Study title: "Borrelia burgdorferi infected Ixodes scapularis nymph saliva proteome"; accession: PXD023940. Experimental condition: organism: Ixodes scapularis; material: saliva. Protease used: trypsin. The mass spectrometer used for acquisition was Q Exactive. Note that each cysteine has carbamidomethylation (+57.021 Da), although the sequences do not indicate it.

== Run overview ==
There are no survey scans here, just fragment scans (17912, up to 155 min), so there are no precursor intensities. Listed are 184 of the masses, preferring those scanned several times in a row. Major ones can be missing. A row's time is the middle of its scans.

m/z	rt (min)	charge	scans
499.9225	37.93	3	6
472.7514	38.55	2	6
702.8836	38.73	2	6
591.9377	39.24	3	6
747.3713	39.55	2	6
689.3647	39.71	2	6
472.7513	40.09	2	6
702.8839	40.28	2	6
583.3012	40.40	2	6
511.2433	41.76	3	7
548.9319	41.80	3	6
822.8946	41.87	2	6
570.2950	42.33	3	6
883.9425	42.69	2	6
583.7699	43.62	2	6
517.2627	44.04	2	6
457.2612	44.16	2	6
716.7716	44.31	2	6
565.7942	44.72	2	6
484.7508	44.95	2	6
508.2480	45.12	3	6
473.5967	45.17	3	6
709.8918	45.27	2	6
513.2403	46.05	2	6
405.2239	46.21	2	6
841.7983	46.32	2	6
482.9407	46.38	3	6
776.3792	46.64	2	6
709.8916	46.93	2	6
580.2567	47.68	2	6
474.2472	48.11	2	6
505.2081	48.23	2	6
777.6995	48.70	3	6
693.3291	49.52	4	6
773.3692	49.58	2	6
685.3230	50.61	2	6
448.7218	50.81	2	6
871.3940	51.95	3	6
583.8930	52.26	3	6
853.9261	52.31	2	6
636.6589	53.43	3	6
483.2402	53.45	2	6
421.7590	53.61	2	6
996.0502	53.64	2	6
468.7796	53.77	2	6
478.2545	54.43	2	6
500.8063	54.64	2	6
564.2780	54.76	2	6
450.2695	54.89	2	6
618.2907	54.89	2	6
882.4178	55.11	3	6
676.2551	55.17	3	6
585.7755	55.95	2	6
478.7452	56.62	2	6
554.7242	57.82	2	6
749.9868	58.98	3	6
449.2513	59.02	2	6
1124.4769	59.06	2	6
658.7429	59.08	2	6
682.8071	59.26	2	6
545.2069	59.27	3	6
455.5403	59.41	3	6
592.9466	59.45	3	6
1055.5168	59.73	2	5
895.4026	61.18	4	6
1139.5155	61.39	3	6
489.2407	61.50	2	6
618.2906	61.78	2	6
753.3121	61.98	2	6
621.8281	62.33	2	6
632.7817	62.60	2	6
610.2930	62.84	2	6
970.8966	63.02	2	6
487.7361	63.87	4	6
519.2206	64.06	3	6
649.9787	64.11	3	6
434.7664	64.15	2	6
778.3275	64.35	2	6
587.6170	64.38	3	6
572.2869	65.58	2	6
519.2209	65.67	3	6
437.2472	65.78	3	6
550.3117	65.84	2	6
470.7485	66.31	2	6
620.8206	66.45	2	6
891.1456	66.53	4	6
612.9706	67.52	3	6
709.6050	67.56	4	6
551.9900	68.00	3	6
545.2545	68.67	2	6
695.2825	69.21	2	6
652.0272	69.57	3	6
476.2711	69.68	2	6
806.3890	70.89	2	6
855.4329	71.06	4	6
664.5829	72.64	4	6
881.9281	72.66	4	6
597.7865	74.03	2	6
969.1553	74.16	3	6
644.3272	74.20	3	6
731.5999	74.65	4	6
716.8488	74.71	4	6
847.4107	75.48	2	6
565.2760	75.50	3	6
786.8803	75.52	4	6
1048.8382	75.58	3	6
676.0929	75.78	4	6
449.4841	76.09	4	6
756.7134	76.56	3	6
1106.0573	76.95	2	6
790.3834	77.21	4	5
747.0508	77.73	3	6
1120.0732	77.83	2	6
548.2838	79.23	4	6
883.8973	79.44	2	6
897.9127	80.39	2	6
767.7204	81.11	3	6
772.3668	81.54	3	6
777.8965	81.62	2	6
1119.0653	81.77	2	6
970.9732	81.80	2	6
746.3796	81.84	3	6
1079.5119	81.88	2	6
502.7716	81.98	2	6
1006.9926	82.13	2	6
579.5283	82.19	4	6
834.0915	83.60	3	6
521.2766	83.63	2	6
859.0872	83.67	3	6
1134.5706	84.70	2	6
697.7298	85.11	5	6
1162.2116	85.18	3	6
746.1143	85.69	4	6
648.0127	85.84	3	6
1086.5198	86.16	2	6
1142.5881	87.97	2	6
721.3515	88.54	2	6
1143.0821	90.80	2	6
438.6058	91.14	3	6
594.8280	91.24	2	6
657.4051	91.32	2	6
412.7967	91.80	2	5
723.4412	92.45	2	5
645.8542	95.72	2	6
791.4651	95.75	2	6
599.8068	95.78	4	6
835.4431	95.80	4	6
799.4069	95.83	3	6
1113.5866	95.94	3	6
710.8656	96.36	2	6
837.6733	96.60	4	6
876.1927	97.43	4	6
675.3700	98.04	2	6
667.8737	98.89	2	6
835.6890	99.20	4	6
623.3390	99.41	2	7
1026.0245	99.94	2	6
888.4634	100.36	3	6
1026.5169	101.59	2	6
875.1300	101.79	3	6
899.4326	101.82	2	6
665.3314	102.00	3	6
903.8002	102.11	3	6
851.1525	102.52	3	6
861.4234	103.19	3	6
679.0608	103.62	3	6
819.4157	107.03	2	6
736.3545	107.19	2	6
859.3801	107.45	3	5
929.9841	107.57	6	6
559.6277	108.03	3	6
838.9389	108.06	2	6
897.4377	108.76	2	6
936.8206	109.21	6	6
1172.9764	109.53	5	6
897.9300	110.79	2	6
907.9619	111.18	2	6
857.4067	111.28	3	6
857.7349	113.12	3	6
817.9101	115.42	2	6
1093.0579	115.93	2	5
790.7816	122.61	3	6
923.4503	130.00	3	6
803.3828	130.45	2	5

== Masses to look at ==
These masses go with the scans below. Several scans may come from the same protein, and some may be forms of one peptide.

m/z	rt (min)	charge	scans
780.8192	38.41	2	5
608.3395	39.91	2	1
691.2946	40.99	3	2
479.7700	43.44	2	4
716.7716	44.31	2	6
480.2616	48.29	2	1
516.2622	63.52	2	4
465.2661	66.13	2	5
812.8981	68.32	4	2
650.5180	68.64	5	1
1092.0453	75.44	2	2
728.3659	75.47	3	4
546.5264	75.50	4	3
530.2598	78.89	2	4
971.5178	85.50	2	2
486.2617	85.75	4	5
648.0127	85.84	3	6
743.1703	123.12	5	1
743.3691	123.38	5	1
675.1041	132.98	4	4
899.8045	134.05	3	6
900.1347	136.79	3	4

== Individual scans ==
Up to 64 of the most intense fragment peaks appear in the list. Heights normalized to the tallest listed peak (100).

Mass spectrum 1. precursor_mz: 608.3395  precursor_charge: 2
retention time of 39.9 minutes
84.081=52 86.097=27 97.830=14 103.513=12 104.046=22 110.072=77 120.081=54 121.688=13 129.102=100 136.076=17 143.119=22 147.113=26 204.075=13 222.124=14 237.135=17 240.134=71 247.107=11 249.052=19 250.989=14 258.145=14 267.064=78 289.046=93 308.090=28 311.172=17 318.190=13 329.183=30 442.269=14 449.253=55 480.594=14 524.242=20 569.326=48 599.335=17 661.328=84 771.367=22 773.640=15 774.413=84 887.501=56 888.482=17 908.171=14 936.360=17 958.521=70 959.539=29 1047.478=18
Candidate: EKALISAAQER 0.90
Source protein: a variant or close relative of Albumin (ALB, P49065, Oryctolagus cuniculus)
Interpreted peaks: y6+ = 661.328; y7+ = 774.413; b2-H2O+ = 240.134; y8+ = 887.501; immonium K-NH3 = 84.081; b3+ = 329.183; immonium L/I = 86.097; p-H2O++ = 599.335; b3-H2O+ = 311.172; b4+ = 442.269; b2+ = 258.145

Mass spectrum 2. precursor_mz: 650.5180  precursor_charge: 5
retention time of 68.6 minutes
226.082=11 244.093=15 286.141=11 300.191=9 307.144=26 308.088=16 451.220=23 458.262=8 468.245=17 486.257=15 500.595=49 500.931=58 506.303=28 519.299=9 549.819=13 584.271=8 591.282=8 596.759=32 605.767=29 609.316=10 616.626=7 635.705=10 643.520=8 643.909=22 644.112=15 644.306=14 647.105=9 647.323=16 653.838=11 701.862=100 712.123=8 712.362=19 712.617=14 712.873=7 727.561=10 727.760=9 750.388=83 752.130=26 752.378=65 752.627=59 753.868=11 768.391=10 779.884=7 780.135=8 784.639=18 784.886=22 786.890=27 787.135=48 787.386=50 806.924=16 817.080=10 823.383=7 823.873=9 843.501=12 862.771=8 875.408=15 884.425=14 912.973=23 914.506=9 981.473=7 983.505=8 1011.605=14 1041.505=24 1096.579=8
Candidate: NECFLHHKDDKPDLPPFARPEADVLCK 0.90
Source protein: Albumin (ALB, P49065, Oryctolagus cuniculus)
Interpreted peaks: y12++ = 701.862; y13++ = 750.388; y13+++ iso1 = 500.931; y13+++ = 500.595; y2+ = 307.144; y16++ = 912.973; y12+++ = 468.245; y14++ = 806.924; b14++ = 875.408; b2+ = 244.093; int. ADV = 286.141; b2-H2O+ = 226.082; y4+ = 519.299; b25+++ = 981.473

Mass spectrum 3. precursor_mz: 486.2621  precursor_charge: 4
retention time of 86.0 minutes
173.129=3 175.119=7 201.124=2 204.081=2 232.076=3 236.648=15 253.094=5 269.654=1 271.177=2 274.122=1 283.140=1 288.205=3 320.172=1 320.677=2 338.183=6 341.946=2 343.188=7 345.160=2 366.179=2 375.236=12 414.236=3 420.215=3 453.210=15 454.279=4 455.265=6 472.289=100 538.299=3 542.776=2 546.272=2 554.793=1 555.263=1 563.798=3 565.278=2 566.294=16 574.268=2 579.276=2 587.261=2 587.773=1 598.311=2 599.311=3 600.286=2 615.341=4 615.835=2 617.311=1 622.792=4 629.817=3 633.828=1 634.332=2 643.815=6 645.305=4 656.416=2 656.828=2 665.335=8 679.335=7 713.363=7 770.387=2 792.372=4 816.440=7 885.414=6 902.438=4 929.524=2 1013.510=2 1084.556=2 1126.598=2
Candidate: SLHDIFGDKICALPSLR 0.99
Source protein: Albumin (ALB, P49065, Oryctolagus cuniculus)
Interpreted peaks: y4+ = 472.289; b5+ = 566.294; y4++ = 236.648; b4+ = 453.210; y3+ = 375.236; b12++ = 679.335; y7+ = 816.440; y1+ = 175.119; b6+ = 713.363; b8+ = 885.414; b11++ = 643.815; b3+ = 338.183; y4-NH3+ = 455.265; int. HD = 253.094; y4-H2O+ = 454.279; y11++ = 615.341; a2+ = 173.129; a5+ = 538.299; b10++ = 563.798; int. GDKI = 414.236; int. CA = 232.076; y2+ = 288.205; int. LHD = 366.179; b7+ = 770.387; y8+ = 929.524; y6+ = 656.416; b9+ = 1013.510; int. ICA = 345.160; int. CA-CO = 204.081; b10+ = 1126.598; b2+ = 201.124; y2-NH3+ = 271.177; int. IC = 274.122; b10-H2O++ = 554.793; b3-H2O+ = 320.172

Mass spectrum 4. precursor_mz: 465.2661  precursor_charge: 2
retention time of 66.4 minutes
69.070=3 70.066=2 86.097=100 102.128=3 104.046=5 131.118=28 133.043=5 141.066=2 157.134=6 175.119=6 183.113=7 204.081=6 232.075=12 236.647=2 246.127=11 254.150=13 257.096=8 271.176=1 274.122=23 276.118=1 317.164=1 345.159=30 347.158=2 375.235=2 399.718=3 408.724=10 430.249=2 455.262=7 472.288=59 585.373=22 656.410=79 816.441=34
Against scan 3, the neutral mass is about 1012.50 Da lighter. The peaks in common include scan 3's y1+, y3+, y4+, y4++, y6+ and y7+.
Candidate: ICALPSLR 0.99
Source protein: Albumin (ALB, P49065, Oryctolagus cuniculus)
Interpreted peaks: immonium L/I = 86.097; y6+ = 656.410; y4+ = 472.288; y7+ = 816.441; b3+ = 345.159; b2+ = 274.122; y5+ = 585.373; int. CA = 232.075; a2+ = 246.127; y7++ = 408.724; y4-NH3+ = 455.262; y1+ = 175.119; int. CA-CO = 204.081; immonium C(cam) = 133.043; y7-H2O++ = 399.718; immonium P = 70.066; y3+ = 375.235; y4++ = 236.647; a3+ = 317.164; y2-NH3+ = 271.176

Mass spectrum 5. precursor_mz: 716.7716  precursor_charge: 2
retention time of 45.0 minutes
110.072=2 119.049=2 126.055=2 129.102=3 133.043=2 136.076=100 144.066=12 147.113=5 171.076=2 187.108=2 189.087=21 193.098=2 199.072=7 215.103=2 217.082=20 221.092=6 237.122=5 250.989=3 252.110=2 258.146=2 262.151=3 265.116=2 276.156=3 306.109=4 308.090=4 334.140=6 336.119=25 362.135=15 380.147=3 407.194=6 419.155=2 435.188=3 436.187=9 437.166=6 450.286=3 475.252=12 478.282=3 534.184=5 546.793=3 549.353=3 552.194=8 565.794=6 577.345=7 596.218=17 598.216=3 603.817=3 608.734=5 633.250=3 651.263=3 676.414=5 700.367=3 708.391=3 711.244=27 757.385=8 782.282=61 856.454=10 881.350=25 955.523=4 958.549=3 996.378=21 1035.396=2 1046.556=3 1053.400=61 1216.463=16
Candidate: DTYGDVADCCEK 0.99
Source protein: Albumin (ALB, P49065, Oryctolagus cuniculus)
Interpreted peaks: immonium Y = 136.076; y9+ = 1053.400; y6+ = 782.282; y5+ = 711.244; int. YGD = 336.119; y7+ = 881.350; y8+ = 996.378; a2+ = 189.087; b2+ = 217.082; y4+ = 596.218; y10+ = 1216.463; b3-H2O+ = 362.135; y3+ = 436.187; b5+ = 552.194; b2-H2O+ = 199.072; int. YG = 221.092; b4+ = 437.166; y10++ = 608.734; b5-H2O+ = 534.184; y1+ = 147.113; y1-H2O+ = 129.102; b6+ = 651.263; b3+ = 380.147; b6-H2O+ = 633.250; int. YGDV = 435.188; y2+ = 276.156; y2-H2O+ = 258.146; int. DV-CO = 187.108; int. YG-CO = 193.098; b4-H2O+ = 419.155; y9-H2O+ = 1035.396; immonium C(cam) = 133.043; int. DV = 215.103

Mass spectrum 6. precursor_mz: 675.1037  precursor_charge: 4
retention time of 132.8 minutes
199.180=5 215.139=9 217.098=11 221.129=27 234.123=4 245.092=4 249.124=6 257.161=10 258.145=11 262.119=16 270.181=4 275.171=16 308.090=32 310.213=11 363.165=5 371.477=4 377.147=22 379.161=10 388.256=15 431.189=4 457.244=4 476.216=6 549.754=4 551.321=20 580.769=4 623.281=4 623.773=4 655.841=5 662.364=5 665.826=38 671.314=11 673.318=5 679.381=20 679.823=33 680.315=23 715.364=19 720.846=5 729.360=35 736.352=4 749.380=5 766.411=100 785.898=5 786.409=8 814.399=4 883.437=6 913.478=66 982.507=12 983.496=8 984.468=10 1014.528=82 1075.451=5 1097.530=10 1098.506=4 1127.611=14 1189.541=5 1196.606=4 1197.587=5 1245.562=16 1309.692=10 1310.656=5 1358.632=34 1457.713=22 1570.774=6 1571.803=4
Candidate: FNDVGEEHFIGLVLITFSQYLQK 0.99
Source protein: Albumin (ALB, P49065, Oryctolagus cuniculus)
Interpreted peaks: y6+ = 766.411; y8+ = 1014.528; y7+ = 913.478; b13++ = 729.360; b12+ = 1358.632; b12++ = 679.823; int. TF-CO = 221.129; b13+ = 1457.713; b3+ = 377.147; y4+ = 551.321; y5+ = 679.381; y2+ = 275.171; b2+ = 262.119; b11+ = 1245.562; y3+ = 388.256; y9+ = 1127.611; y2-NH3+ = 258.145; b12-NH3++ = 671.314; int. SQY = 379.161; y2-H2O+ = 257.161; int. IT = 215.139; int. TF = 249.124; b4+ = 476.216; b13-NH3++ = 720.846; b14++ = 785.898; y6-NH3+ = 749.380; b9+ = 1075.451; int. FSQ = 363.165; b11++ = 623.281; b2-NH3+ = 245.092; a2+ = 234.123; y7++ = 457.244; int. GLV = 270.181

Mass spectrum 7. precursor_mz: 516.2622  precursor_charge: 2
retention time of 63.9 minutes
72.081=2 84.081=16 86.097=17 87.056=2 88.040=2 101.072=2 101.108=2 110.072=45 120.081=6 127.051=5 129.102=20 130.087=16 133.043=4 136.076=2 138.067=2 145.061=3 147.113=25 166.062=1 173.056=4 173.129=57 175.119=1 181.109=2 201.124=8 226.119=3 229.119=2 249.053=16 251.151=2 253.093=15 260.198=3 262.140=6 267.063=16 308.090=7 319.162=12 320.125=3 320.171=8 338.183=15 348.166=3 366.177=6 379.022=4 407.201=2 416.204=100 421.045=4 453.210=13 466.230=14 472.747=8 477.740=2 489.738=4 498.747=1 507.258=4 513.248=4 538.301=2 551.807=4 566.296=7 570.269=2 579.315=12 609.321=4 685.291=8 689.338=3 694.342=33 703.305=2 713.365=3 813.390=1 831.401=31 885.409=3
Relative to scan 3, the neutral mass is about 910.51 Da lighter. Shared peaks include that scan's b2+, b3+, b4+, b5+, b6+ and b8+.
Candidate: SLHDIFGDK 0.99
Source protein: Albumin (ALB, P49065, Oryctolagus cuniculus)
Interpreted peaks: y7++ = 416.204; a2+ = 173.129; immonium H = 110.072; y6+ = 694.342; y7+ = 831.401; y1+ = 147.113; y1-H2O+ = 129.102; immonium L/I = 86.097; immonium K-NH3 = 84.081; y1-NH3+ = 130.087; int. HD = 253.093; b3+ = 338.183; y4+ = 466.230; b4+ = 453.210; y3+ = 319.162; y5+ = 579.315; b3-H2O+ = 320.171; b2+ = 201.124; y8++ = 472.747; b5+ = 566.296; immonium F = 120.081; int. LHD = 366.177; y2+ = 262.140; int. HDIF = 513.248; p-H2O++ = 507.258; int. GD = 173.056; b8+ = 885.409; b6+ = 713.365; int. GD-CO = 145.061; int. FGD = 320.125; y7-H2O++ = 407.201; int. LH = 251.151; a5+ = 538.301; immonium D = 88.040; immonium K = 101.108; int. DI = 229.119; y7-H2O+ = 813.390

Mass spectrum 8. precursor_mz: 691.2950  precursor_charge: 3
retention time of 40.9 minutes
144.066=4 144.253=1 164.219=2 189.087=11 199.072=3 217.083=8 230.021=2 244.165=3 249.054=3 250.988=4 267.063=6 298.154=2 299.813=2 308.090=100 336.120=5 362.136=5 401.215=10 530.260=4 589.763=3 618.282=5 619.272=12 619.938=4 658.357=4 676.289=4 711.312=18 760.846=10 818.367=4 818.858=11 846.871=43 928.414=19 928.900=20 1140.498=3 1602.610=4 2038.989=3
Candidate: DTYGDVADCCEKKEPER 0.99
Source protein: Albumin (ALB, P49065, Oryctolagus cuniculus)
Interpreted peaks: y14++ = 846.871; y15++ = 928.414; y11++ = 711.312; y15+++ = 619.272; a2+ = 189.087; y12++ = 760.846; y3+ = 401.215; b2+ = 217.083; y9++ = 618.282; b3-H2O+ = 362.136; int. YGD = 336.120; y13++ = 818.367; y5+ = 658.357; y4+ = 530.260; b2-H2O+ = 199.072

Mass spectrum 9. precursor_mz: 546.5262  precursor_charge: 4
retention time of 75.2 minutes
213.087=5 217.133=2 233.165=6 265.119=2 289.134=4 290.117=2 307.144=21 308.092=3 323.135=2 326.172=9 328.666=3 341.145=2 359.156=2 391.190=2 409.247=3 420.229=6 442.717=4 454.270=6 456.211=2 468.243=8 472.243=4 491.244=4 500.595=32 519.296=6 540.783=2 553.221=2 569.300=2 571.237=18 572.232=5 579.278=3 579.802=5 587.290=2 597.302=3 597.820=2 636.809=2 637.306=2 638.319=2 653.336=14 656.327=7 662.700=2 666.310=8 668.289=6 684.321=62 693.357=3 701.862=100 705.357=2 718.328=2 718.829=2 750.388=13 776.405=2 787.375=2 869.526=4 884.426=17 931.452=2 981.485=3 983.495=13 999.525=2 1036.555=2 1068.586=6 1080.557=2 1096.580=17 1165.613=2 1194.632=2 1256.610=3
Relative to scan 2, the neutral mass is about 1065.48 Da lighter. Recurring here: that scan's y2+, y4+, y12++, y12+++, y13++ and y13+++.
Candidate: DDKPDLPPFARPEADVLCK 0.99
Source protein: Albumin (ALB, P49065, Oryctolagus cuniculus)
Interpreted peaks: y12++ = 701.862; b6+ = 684.321; y13+++ = 500.595; y2+ = 307.144; b5+ = 571.237; y11++ = 653.336; y13++ = 750.388; int. PDL = 326.172; b6-H2O+ = 666.310; y12+++ = 468.243; a6+ = 656.327; y4+ = 519.296; y3+ = 420.229; int. PD = 213.087; y10++ = 579.802; y2-H2O+ = 289.134; b3-H2O+ = 341.145; b5-H2O+ = 553.221; y8+ = 931.452; y2-NH3+ = 290.117; b3+ = 359.156; b4+ = 456.211; b7++ = 391.190; y6+ = 705.357

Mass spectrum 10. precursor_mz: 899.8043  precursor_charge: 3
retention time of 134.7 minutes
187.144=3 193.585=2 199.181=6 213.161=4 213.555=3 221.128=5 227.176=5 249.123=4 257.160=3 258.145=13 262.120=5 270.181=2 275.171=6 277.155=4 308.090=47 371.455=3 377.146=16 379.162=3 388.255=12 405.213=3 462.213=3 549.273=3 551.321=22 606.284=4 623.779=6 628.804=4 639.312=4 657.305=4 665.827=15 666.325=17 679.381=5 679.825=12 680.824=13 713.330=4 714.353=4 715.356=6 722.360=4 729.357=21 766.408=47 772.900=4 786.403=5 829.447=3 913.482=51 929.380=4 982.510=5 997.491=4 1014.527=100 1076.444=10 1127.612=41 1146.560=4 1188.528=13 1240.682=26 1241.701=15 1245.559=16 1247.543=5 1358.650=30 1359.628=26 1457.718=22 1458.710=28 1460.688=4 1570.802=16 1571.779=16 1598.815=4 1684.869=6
The same neutral mass as scan 6, at another charge, but 2 min later. The peaks in common include that scan's y2+, y3+, y4+, y5+, y6+, y7+, y8+ and y9+.
Candidate: FNDVGEEHFIGLVLITFSQYLQK 0.99
Source protein: Albumin (ALB, P49065, Oryctolagus cuniculus)
Interpreted peaks: y8+ = 1014.527; y7+ = 913.482; y6+ = 766.408; y9+ = 1127.612; b12+ = 1358.650; b13+ iso1 = 1458.710; y10+ = 1240.682; b13+ = 1457.718; y4+ = 551.321; b13++ = 729.357; b14+ = 1570.802; b3+ = 377.146; b11+ = 1245.559; b10+ = 1188.528; y2-NH3+ = 258.145; b12++ = 679.825; y3+ = 388.255; y2+ = 275.171; int. LI-CO = 199.181; b2+ = 262.120; y5+ = 679.381; int. LI = 227.176; int. TF-CO = 221.128; int. LV = 213.161; b20-H2O++ = 1146.560; y8-NH3+ = 997.491; int. TF = 249.123; int. YL = 277.155; y2-H2O+ = 257.160; int. SQY = 379.162; int. QYL = 405.213; int. GLV = 270.181

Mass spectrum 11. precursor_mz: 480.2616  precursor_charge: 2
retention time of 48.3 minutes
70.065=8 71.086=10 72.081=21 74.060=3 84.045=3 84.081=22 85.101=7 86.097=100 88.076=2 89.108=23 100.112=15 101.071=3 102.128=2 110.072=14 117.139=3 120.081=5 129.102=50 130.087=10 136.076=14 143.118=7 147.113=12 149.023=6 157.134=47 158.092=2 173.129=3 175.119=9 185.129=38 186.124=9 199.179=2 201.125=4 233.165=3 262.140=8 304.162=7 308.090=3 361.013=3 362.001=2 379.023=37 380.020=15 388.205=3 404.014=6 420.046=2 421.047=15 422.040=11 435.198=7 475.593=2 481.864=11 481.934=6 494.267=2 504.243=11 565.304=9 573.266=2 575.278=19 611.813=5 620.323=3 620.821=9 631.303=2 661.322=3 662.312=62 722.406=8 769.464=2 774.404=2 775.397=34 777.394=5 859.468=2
Candidate: ALISAAQ(+0.98)ER 0.98
Source protein: a variant or close relative of Albumin (ALB, P49065, Oryctolagus cuniculus)
Interpreted peaks: immonium L/I = 86.097; y6+ = 662.312; a2+ = 157.134; b2+ = 185.129; y7+ = 775.397; y5+ = 575.278; y4+ = 504.243; y1+ = 175.119; y2+ = 304.162; int. IS = 201.125; immonium E-H2O = 84.045; int. IS-CO = 173.129; y7++ = 388.205; y1-NH3+ = 158.092

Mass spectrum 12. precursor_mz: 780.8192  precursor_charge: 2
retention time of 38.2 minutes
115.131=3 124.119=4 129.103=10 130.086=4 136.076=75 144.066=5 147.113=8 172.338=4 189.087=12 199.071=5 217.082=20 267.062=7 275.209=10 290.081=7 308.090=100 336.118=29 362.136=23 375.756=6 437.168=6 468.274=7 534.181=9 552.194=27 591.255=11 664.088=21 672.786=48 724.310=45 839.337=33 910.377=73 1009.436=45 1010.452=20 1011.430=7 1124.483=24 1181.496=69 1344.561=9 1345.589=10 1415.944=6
Against scan 5, the neutral mass is about 128.10 Da heavier. Recurring here: that scan's b2+, b4+, b5+ and y1+. Moved by the same mass: that scan's y4+ to 724.310 (y5+ here), y5+ to 839.337 (y6+ here), y6+ to 910.377 (y7+ here), y7+ to 1009.436 (y8+ here), y8+ to 1124.483 (y9+ here).
Candidate: DTYGDVADCCEKK 0.99
Source protein: Albumin (ALB, P49065, Oryctolagus cuniculus)
Interpreted peaks: immonium Y = 136.076; y7+ = 910.377; y10+ = 1181.496; y11++ = 672.786; y8+ = 1009.436; y5+ = 724.310; y6+ = 839.337; int. YGD = 336.118; b5+ = 552.194; y9+ = 1124.483; b3-H2O+ = 362.136; b2+ = 217.082; a2+ = 189.087; y10++ = 591.255; y2+ = 275.209; y1-H2O+ = 129.103; y11+ = 1344.561; b5-H2O+ = 534.181; y1+ = 147.113; int. CE = 290.081; b4+ = 437.168; b2-H2O+ = 199.071; y1-NH3+ = 130.086

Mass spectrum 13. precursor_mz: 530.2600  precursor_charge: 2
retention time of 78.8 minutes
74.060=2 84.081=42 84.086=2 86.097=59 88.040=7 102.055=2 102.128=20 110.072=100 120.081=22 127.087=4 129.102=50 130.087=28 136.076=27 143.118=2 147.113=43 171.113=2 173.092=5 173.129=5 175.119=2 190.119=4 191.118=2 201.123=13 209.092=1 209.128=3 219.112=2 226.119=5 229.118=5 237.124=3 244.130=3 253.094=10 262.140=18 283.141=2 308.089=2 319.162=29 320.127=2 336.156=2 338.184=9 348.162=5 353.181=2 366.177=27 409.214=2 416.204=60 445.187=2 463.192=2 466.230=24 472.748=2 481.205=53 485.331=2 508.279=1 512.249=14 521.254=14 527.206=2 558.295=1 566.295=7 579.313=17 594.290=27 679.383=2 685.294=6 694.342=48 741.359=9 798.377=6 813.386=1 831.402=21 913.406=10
Compared with scan 7, this peptide measures about 28.00 Da heavier. The peaks in common include scan 7's y2+, y3+, y4+, y5+, y6+, y7+, y7++ and y8++. Shifted by that mass: scan 7's b2+ to 229.118, b3+ to 366.177, b4+ to 481.205, b5+ to 594.290, b6+ to 741.359.
Candidate: (+27.99)-SLHDIFGDK 0.85
Source protein: Albumin (ALB, P49065, Oryctolagus cuniculus)
Interpreted peaks: immonium H = 110.072; y7++ = 416.204; immonium L/I = 86.097; b4+ = 481.205; y1-H2O+ = 129.102; y6+ = 694.342; y1+ = 147.113; immonium K-NH3 = 84.081; y3+ = 319.162; y1-NH3+ = 130.087; b5+ = 594.290; b3+ = 366.177; y4+ = 466.230; immonium F = 120.081; y7+ = 831.402; y2+ = 262.140; y5+ = 579.313; p-H2O++ = 521.254; a2+ = 201.123; int. HD = 253.094; b8+ = 913.406; b6+ = 741.359; a3+ = 338.184; a5+ = 566.295; a1+ = 88.040; b7+ = 798.377; b2+ = 229.118; y2-H2O+ = 244.130; int. FGD = 320.127; y8++ = 472.748; b4-H2O+ = 463.192; y7-H2O+ = 813.386

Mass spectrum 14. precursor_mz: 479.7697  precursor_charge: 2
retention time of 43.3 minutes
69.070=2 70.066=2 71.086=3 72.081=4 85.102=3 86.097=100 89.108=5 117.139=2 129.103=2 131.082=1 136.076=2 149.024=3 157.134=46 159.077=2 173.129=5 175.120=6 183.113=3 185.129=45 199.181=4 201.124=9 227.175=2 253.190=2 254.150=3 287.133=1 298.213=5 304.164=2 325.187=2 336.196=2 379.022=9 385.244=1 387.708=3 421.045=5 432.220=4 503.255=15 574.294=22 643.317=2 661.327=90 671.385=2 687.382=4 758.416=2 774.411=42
Compared with scan 11, the neutral mass is about 0.98 Da lighter. The peaks in common include scan 11's b2+, y1+ and y2+. Shifted by that mass, divided by the ion's charge: scan 11's y4+ to 503.255, y5+ to 574.294, y6+ to 661.327, y7+ to 774.411, y7++ to 387.708.
Candidate: ALISAAQER 0.99
Source protein: a variant or close relative of Albumin (ALB, P49065, Oryctolagus cuniculus)
Interpreted peaks: immonium L/I = 86.097; y6+ = 661.327; a2+ = 157.134; b2+ = 185.129; y7+ = 774.411; y5+ = 574.294; y4+ = 503.255; int. IS = 201.124; y1+ = 175.120; b3+ = 298.213; int. IS-CO = 173.129; y3+ = 432.220; int. LI-CO = 199.181; y7++ = 387.708; int. IS-H2O = 183.113; int. SA = 159.077; y6-H2O+ = 643.317; y2+ = 304.164; int. LI = 227.175; int. SA-CO = 131.082; b4+ = 385.244; y2-NH3+ = 287.133

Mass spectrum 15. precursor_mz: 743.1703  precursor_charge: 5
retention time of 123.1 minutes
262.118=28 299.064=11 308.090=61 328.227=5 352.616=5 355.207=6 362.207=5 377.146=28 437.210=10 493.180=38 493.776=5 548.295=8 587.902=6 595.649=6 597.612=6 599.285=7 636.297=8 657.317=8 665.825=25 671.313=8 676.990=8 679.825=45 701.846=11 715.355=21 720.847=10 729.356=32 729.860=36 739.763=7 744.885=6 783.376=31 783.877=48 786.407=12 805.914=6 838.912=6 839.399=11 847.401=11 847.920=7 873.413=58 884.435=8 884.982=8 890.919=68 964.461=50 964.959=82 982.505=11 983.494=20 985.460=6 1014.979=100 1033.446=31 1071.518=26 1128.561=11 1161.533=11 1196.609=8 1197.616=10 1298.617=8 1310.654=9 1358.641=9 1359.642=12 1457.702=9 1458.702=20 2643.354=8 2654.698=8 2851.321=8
Relative to scan 10, this peptide measures about 1014.42 Da heavier. The peaks in common include that scan's b2+, b3+, b12+, b12++, b13+ and b13++.
Candidate: FNDVGEEHFIGLVLITFSQYLQKCPYEEHAK 0.99
Source protein: Albumin (ALB, P49065, Oryctolagus cuniculus)
Interpreted peaks: y16++ = 1014.979; y15++ iso1 = 964.959; y14++ = 890.919; y7+ = 873.413; y15++ = 964.461; y12++ iso1 = 783.877; b12++ = 679.825; b13++ iso1 = 729.860; b13++ = 729.356; y12++ = 783.376; y8+ = 1033.446; b2+ = 262.118; b3+ = 377.146; y17++ = 1071.518; b12+ iso1 = 1359.642; y11++ = 701.846; y13++ = 847.401; y9+ = 1161.533; b13-NH3++ = 720.847; y7++ = 437.210; b12+ = 1358.641; b13+ = 1457.702; b12-NH3++ = 671.313; y16+++ = 676.990; y10-H2O++ = 636.297; p-NH3^5 = 739.763; y3+ = 355.207; int. ITF = 362.207

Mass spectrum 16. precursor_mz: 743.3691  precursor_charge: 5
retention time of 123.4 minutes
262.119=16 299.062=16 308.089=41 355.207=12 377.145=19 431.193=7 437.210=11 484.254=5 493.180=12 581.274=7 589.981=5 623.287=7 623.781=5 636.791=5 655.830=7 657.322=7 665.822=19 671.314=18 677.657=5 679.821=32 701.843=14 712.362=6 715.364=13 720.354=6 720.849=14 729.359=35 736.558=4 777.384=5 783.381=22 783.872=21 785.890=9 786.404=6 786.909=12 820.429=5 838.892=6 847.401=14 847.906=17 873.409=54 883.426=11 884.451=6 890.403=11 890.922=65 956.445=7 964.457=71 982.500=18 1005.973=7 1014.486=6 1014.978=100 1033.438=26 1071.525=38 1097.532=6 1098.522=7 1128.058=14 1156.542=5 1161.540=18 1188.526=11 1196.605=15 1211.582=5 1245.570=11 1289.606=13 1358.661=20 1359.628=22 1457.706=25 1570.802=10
Candidate: FNDVGEEHFIGLVLITFSQYLQKCPYEEHAK at M+1 0.99
Source protein: Albumin (ALB, P49065, Oryctolagus cuniculus)
Interpreted peaks: y16++ = 1014.978; y15++ = 964.457; y14++ = 890.922; y7+ = 873.409; y17++ = 1071.525; b13++ = 729.359; b12++ = 679.821; y8+ = 1033.438; b13+ = 1457.706; y12++ = 783.381; b12+ = 1358.661; b3+ = 377.145; y9+ = 1161.540; b12-NH3++ = 671.314; y13++ iso1 = 847.906; b2+ = 262.119; y11++ = 701.843; y18++ = 1128.058; y13++ = 847.401; b13-NH3++ = 720.849; y10+ = 1289.606; y3+ = 355.207; b10+ = 1188.526; b11+ = 1245.570; y7++ = 437.210; b14+ = 1570.802; b14++ = 785.890; y9++ = 581.274; b11++ = 623.287; y16-H2O++ = 1005.973; y13-NH3++ = 838.892; b13-H2O++ = 720.354; b16-NH3++ = 884.451; y10-NH3++ = 636.791; y4+ = 484.254; b14-NH3++ = 777.384

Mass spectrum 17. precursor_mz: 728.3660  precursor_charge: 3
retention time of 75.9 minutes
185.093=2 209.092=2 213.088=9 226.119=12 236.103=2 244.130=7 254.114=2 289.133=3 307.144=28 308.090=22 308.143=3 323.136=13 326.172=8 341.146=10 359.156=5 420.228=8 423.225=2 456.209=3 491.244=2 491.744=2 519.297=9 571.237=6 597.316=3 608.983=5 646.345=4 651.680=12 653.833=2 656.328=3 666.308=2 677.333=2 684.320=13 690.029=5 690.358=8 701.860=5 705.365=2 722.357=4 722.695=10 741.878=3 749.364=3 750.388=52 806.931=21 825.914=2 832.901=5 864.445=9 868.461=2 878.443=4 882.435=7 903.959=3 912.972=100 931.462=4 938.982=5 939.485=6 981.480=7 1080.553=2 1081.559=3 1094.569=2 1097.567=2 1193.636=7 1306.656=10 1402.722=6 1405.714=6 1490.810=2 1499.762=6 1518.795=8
Same neutral mass as scan 9, in a different charge state. Recurring here: scan 9's b6+, y2+, y3+, y4+, y6+, y8+, y12++ and y13++.
Candidate: DDKPDLPPFARPEADVLCK 0.98
Source protein: Albumin (ALB, P49065, Oryctolagus cuniculus)
Interpreted peaks: y16++ = 912.972; y13++ = 750.388; y2+ = 307.144; y14++ = 806.931; b6+ = 684.320; y17+++ = 651.680; b3-H2O+ = 341.146; p-NH3+++ = 722.695; y4+ = 519.297; int. PD = 213.088; y15++ = 864.445; int. PDL = 326.172; y3+ = 420.228; int. DK = 244.130; b16++ = 882.435; y13+ = 1499.762; y12+ = 1402.722; b17++ iso1 = 939.485; b5+ = 571.237; b15++ = 832.901; b3+ = 359.156; y12++ = 701.860; y16+++ = 608.983; b17++ = 938.982; p-H2O+++ = 722.357; y8+ = 931.462; y13-NH3++ = 741.878; y2-H2O+ = 289.133; b4+ = 456.209; a6+ = 656.328; y16-H2O++ = 903.959; y6+ = 705.365; b6-H2O+ = 666.308; int. PDLP = 423.225; int. PD-CO = 185.093

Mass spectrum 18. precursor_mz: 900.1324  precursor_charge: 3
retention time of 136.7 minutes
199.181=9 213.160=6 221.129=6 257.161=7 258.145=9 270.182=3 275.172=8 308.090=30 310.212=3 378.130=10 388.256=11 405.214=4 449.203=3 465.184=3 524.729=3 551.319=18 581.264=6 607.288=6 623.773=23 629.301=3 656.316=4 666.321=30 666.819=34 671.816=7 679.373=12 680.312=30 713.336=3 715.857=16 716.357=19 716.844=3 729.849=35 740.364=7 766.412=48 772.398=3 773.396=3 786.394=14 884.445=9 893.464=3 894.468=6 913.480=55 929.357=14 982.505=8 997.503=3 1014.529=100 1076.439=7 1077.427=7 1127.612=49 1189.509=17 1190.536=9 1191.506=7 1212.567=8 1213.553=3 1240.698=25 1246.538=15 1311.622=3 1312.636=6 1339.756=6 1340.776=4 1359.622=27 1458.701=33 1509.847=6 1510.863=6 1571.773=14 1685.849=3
Compared with scan 10, the neutral mass is about 0.98 Da heavier. Shared peaks include scan 10's y3+, y4+, y5+, y6+, y7+, y8+, y9+ and y10+. Shifted by that mass, divided by the ion's charge: scan 10's b3+ to 378.130, b10+ to 1189.509, b11+ to 1246.538, b12+ to 1359.622, b12++ to 680.312.
Candidate: FN(+0.98)DVGEEHFIGLVLITFSQYLQK 0.98
Source protein: Albumin (ALB, P49065, Oryctolagus cuniculus)
Interpreted peaks: y8+ = 1014.529; y7+ = 913.480; y9+ = 1127.612; y6+ = 766.412; b13++ = 729.849; b13+ = 1458.701; b12++ = 680.312; b12+ = 1359.622; y10+ = 1240.698; b11++ = 623.773; y4+ = 551.319; b10+ = 1189.509; b11+ = 1246.538; b14++ = 786.394; b14+ = 1571.773; b8+ = 929.357; y5+ = 679.373; y3+ = 388.256; b3+ = 378.130; y2-NH3+ = 258.145; b16-H2O++ = 884.445; y2+ = 275.172; b9+ = 1076.439; y2-H2O+ = 257.161; p-NH3+++ = 894.468; y13+ = 1509.847; int. LV = 213.160; y11+ = 1339.756; int. QYL = 405.214; b16++ = 893.464; int. GLV = 270.182; y8-NH3+ = 997.503; b8++ = 465.184

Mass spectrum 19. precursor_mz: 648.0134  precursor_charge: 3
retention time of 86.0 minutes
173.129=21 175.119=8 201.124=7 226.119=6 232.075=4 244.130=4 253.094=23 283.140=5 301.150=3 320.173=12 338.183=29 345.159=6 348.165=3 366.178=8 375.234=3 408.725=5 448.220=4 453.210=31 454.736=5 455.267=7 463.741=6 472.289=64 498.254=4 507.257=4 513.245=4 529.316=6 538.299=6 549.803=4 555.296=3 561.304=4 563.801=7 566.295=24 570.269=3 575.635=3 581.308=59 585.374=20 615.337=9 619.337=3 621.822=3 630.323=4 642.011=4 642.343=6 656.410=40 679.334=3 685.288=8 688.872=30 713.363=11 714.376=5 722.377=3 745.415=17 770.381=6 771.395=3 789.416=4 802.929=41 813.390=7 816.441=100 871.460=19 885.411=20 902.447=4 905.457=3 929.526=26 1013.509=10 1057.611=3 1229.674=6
The same neutral mass as scan 3, in a different charge state and at about the same time. The peaks in common include that scan's b12++, y1+, y3+, y4+, y6+, y7+, y8+ and y11++.
Candidate: SLHDIFGDKICALPSLR 0.99
Source protein: Albumin (ALB, P49065, Oryctolagus cuniculus)
Interpreted peaks: y7+ = 816.441; y4+ = 472.289; y15+++ = 581.308; y14++ = 802.929; y6+ = 656.410; b4+ = 453.210; y12++ = 688.872; b3+ = 338.183; y8+ = 929.526; b5+ = 566.295; int. HD = 253.094; a2+ = 173.129; y5+ = 585.374; b8+ = 885.411; y15++ = 871.460; y13++ = 745.415; b3-H2O+ = 320.173; b6+ = 713.363; b9+ = 1013.509; y11++ = 615.337; int. LHD = 366.178; y1+ = 175.119; b10++ = 563.801; b2+ = 201.124; y4-NH3+ = 455.267; y9++ = 529.316; int. ICA = 345.159; a5+ = 538.299; y11+ = 1229.674; b7+ = 770.381; p-NH3+++ = 642.343; y7++ = 408.725; int. CA = 232.075; b9++ = 507.257; int. DK = 244.130; p-H2O+++ = 642.011; int. HDIF = 513.245; int. FGDK = 448.220; b9-H2O++ = 498.254; b12++ = 679.334; y3+ = 375.234; int. GDK = 301.150

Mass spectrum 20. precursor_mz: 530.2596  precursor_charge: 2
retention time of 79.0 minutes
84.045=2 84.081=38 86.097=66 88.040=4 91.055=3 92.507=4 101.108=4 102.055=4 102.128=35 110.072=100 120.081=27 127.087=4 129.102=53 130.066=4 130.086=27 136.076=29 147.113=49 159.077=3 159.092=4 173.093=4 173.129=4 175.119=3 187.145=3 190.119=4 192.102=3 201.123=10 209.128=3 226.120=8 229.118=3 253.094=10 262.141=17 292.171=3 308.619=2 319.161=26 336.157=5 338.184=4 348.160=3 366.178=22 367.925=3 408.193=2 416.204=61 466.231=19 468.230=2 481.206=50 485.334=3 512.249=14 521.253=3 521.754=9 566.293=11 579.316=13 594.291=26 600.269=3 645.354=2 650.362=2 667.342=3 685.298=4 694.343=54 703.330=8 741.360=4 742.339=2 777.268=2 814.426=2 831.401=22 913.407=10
The same precursor as scan 13 and at about the same time. Recurring here: scan 13's y1+, y2+, y3+, y4+, y5+, y6+, y7+ and y7++.
Candidate: (+27.99)-SLHDIFGDK 0.85
Source protein: Albumin (ALB, P49065, Oryctolagus cuniculus)
Interpreted peaks: immonium H = 110.072; immonium L/I = 86.097; y7++ = 416.204; y6+ = 694.343; y1-H2O+ = 129.102; b4+ = 481.206; y1+ = 147.113; immonium K-NH3 = 84.081; immonium F = 120.081; y1-NH3+ = 130.086; b5+ = 594.291; y3+ = 319.161; b3+ = 366.178; y7+ = 831.401; y4+ = 466.231; y2+ = 262.141; y5+ = 579.316; a5+ = 566.293; int. HD = 253.094; a2+ = 201.123; b8+ = 913.407; a1+ = 88.040; b6+ = 741.360; a3+ = 338.184; immonium K = 101.108; b2+ = 229.118; p-H2O++ = 521.253

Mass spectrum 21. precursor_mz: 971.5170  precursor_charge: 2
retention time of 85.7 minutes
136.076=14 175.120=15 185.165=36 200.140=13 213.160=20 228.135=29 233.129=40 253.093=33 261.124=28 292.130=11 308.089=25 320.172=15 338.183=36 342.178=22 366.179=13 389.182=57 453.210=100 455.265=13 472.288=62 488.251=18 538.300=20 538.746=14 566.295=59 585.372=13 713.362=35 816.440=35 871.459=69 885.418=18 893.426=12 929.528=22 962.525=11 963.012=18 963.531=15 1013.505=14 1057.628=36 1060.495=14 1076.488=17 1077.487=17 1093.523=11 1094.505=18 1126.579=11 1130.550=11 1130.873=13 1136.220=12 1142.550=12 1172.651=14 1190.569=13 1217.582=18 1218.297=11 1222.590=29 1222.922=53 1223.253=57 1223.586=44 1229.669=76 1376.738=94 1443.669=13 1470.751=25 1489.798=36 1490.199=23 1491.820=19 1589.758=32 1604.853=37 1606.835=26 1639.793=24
Same neutral mass as scan 3, at another charge and at about the same time. Recurring here: scan 3's b6+, b8+, b9+, b10+, y1+, y4+, y7+ and y8+.
Candidate: SLHDIFGDKICALPSLR 0.99
Source protein: Albumin (ALB, P49065, Oryctolagus cuniculus)
Interpreted peaks: b4+ = 453.210; y12+ = 1376.738; y11+ = 1229.669; y15++ = 871.459; y4+ = 472.288; b5+ = 566.295; y14+ = 1604.853; b3+ = 338.183; y9+ = 1057.628; y7+ = 816.440; b6+ = 713.362; int. HD = 253.093; b13+ = 1470.751; y8+ = 929.528; a5+ = 538.300; p-NH3++ = 963.012; b8+ = 885.418; b3-H2O+ = 320.172; y1+ = 175.120; y10+ = 1172.651; b9+ = 1013.505; int. LHD = 366.179; y5+ = 585.372; y4-NH3+ = 455.265; b10+ = 1126.579

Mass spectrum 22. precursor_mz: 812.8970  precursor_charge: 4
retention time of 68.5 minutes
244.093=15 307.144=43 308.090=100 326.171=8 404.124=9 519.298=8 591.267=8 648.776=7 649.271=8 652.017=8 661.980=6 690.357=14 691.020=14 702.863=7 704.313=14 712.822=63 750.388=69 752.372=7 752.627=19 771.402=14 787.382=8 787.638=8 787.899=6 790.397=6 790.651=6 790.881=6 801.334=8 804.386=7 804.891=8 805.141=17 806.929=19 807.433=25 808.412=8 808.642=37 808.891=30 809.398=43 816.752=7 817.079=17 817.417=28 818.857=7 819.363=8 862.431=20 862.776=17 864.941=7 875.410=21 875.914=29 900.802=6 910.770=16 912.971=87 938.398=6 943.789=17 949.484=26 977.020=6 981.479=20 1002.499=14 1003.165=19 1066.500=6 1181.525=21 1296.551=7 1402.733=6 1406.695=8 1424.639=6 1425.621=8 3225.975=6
Same neutral mass as scan 2, in a different charge state and at about the same time. Shared peaks include that scan's b2+, b14++, b25+++, y2+, y4+, y13++, y14++ and y16++.
Candidate: NECFLHHKDDKPDLPPFARPEADVLCK 0.99
Source protein: Albumin (ALB, P49065, Oryctolagus cuniculus)
Interpreted peaks: y16++ = 912.971; y13++ = 750.388; b11++ = 712.822; y2+ = 307.144; p-NH3++++ = 808.642; p-NH3++++ iso1 = 808.891; b14++ iso1 = 875.914; y21+++ iso2 = 817.417; y14++ iso1 = 807.433; b14++ = 875.410; b9+ = 1181.525; b25+++ = 981.479; y22+++ = 862.431; y14++ = 806.929; b24+++ = 943.789; y21+++ iso1 = 817.079; b23+++ = 910.770; b2+ = 244.093; b11-NH3++ = 704.313; y25+++ = 1002.499; b3+ = 404.124; b13++ iso1 = 819.363; int. PDL = 326.171; b9++ = 591.267; y4+ = 519.298; b6+ = 801.334; b10++ = 648.776; b13++ = 818.857; y21+++ = 816.752; b10+ = 1296.551; y17++ = 977.020; b7+ = 938.398; y12+ = 1402.733; b11+ = 1424.639; b8+ = 1066.500

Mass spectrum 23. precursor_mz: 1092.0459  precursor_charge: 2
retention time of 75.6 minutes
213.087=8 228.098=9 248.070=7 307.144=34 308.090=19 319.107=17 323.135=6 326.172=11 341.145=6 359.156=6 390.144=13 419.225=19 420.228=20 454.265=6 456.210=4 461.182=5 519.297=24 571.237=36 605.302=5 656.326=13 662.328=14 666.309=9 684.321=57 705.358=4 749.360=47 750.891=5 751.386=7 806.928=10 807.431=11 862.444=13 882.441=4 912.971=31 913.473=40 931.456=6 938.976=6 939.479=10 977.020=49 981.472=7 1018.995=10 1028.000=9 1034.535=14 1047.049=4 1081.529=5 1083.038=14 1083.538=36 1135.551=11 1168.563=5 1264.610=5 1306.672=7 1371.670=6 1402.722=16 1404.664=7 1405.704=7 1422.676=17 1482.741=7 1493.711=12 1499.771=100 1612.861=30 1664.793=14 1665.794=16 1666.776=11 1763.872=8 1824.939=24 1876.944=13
The same neutral mass as scan 17, at another charge and at about the same time. Recurring here: scan 17's y3+, y4+, y6+, y8+, y12+, y13+, y14++ and y16++.
Candidate: DDKPDLPPFARPEADVLCK 0.99
Source protein: Albumin (ALB, P49065, Oryctolagus cuniculus)
Interpreted peaks: y13+ = 1499.771; b6+ = 684.321; y17++ = 977.020; y16++ iso1 = 913.473; b5+ = 571.237; p-NH3++ = 1083.538; y2+ = 307.144; y16++ = 912.971; y14+ = 1612.861; y4+ = 519.297; y16+ = 1824.939; y3+ = 420.228; y12+ = 1402.722; b15+ iso1 = 1665.794; b15+ = 1664.793; y18++ = 1034.535; p-H2O++ = 1083.038; b17+ = 1876.944; a6+ = 656.326; y14++ iso1 = 807.431; int. PDL = 326.172; b18++ = 1018.995; y14++ = 806.928; b17++ iso1 = 939.479; b6-H2O+ = 666.309; int. PD = 213.087; b16+ = 1763.872; y13-NH3+ = 1482.741; y8+ = 931.456; int. KPDL = 454.265; b3-H2O+ = 341.145; b3+ = 359.156; b17++ = 938.976; b4+ = 456.210; b16++ = 882.441; y6+ = 705.358

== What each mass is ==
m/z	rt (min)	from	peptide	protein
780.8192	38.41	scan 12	DTYGDVADCCEKK	ALB
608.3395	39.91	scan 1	EKALISAAQER	a variant or close relative of ALB
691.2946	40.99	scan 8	DTYGDVADCCEKKEPER	ALB
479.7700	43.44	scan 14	ALISAAQER	a variant or close relative of ALB
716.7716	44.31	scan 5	DTYGDVADCCEK	ALB
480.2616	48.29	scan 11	ALISAAQ(+0.98)ER	a variant or close relative of ALB
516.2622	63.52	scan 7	SLHDIFGDK	ALB
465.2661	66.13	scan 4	ICALPSLR	ALB
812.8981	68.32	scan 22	NECFLHHKDDKPDLPPFARPEADVLCK	ALB
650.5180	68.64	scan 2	NECFLHHKDDKPDLPPFARPEADVLCK	ALB
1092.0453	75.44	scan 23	DDKPDLPPFARPEADVLCK	ALB
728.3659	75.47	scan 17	DDKPDLPPFARPEADVLCK	ALB
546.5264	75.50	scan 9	DDKPDLPPFARPEADVLCK	ALB
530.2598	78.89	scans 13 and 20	(+27.99)-SLHDIFGDK	ALB
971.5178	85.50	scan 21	SLHDIFGDKICALPSLR	ALB
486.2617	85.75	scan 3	SLHDIFGDKICALPSLR	ALB
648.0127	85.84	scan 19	SLHDIFGDKICALPSLR	ALB
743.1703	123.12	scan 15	FNDVGEEHFIGLVLITFSQYLQKCPYEEHAK	ALB
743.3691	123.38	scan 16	FNDVGEEHFIGLVLITFSQYLQKCPYEEHAK at M+1	ALB
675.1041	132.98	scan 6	FNDVGEEHFIGLVLITFSQYLQK	ALB
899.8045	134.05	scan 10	FNDVGEEHFIGLVLITFSQYLQK	ALB
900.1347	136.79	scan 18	FN(+0.98)DVGEEHFIGLVLITFSQYLQK	ALB

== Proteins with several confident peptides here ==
- Scans 1, 2, 3, 4, 5, 6, 7, 8, 9, 10, 11, 12, 13, 14, 15, 16, 17, 18, 19, 20, 21, 22 and 23: 12 peptides of Albumin (ALB, P49065, Oryctolagus cuniculus) or of its close relatives.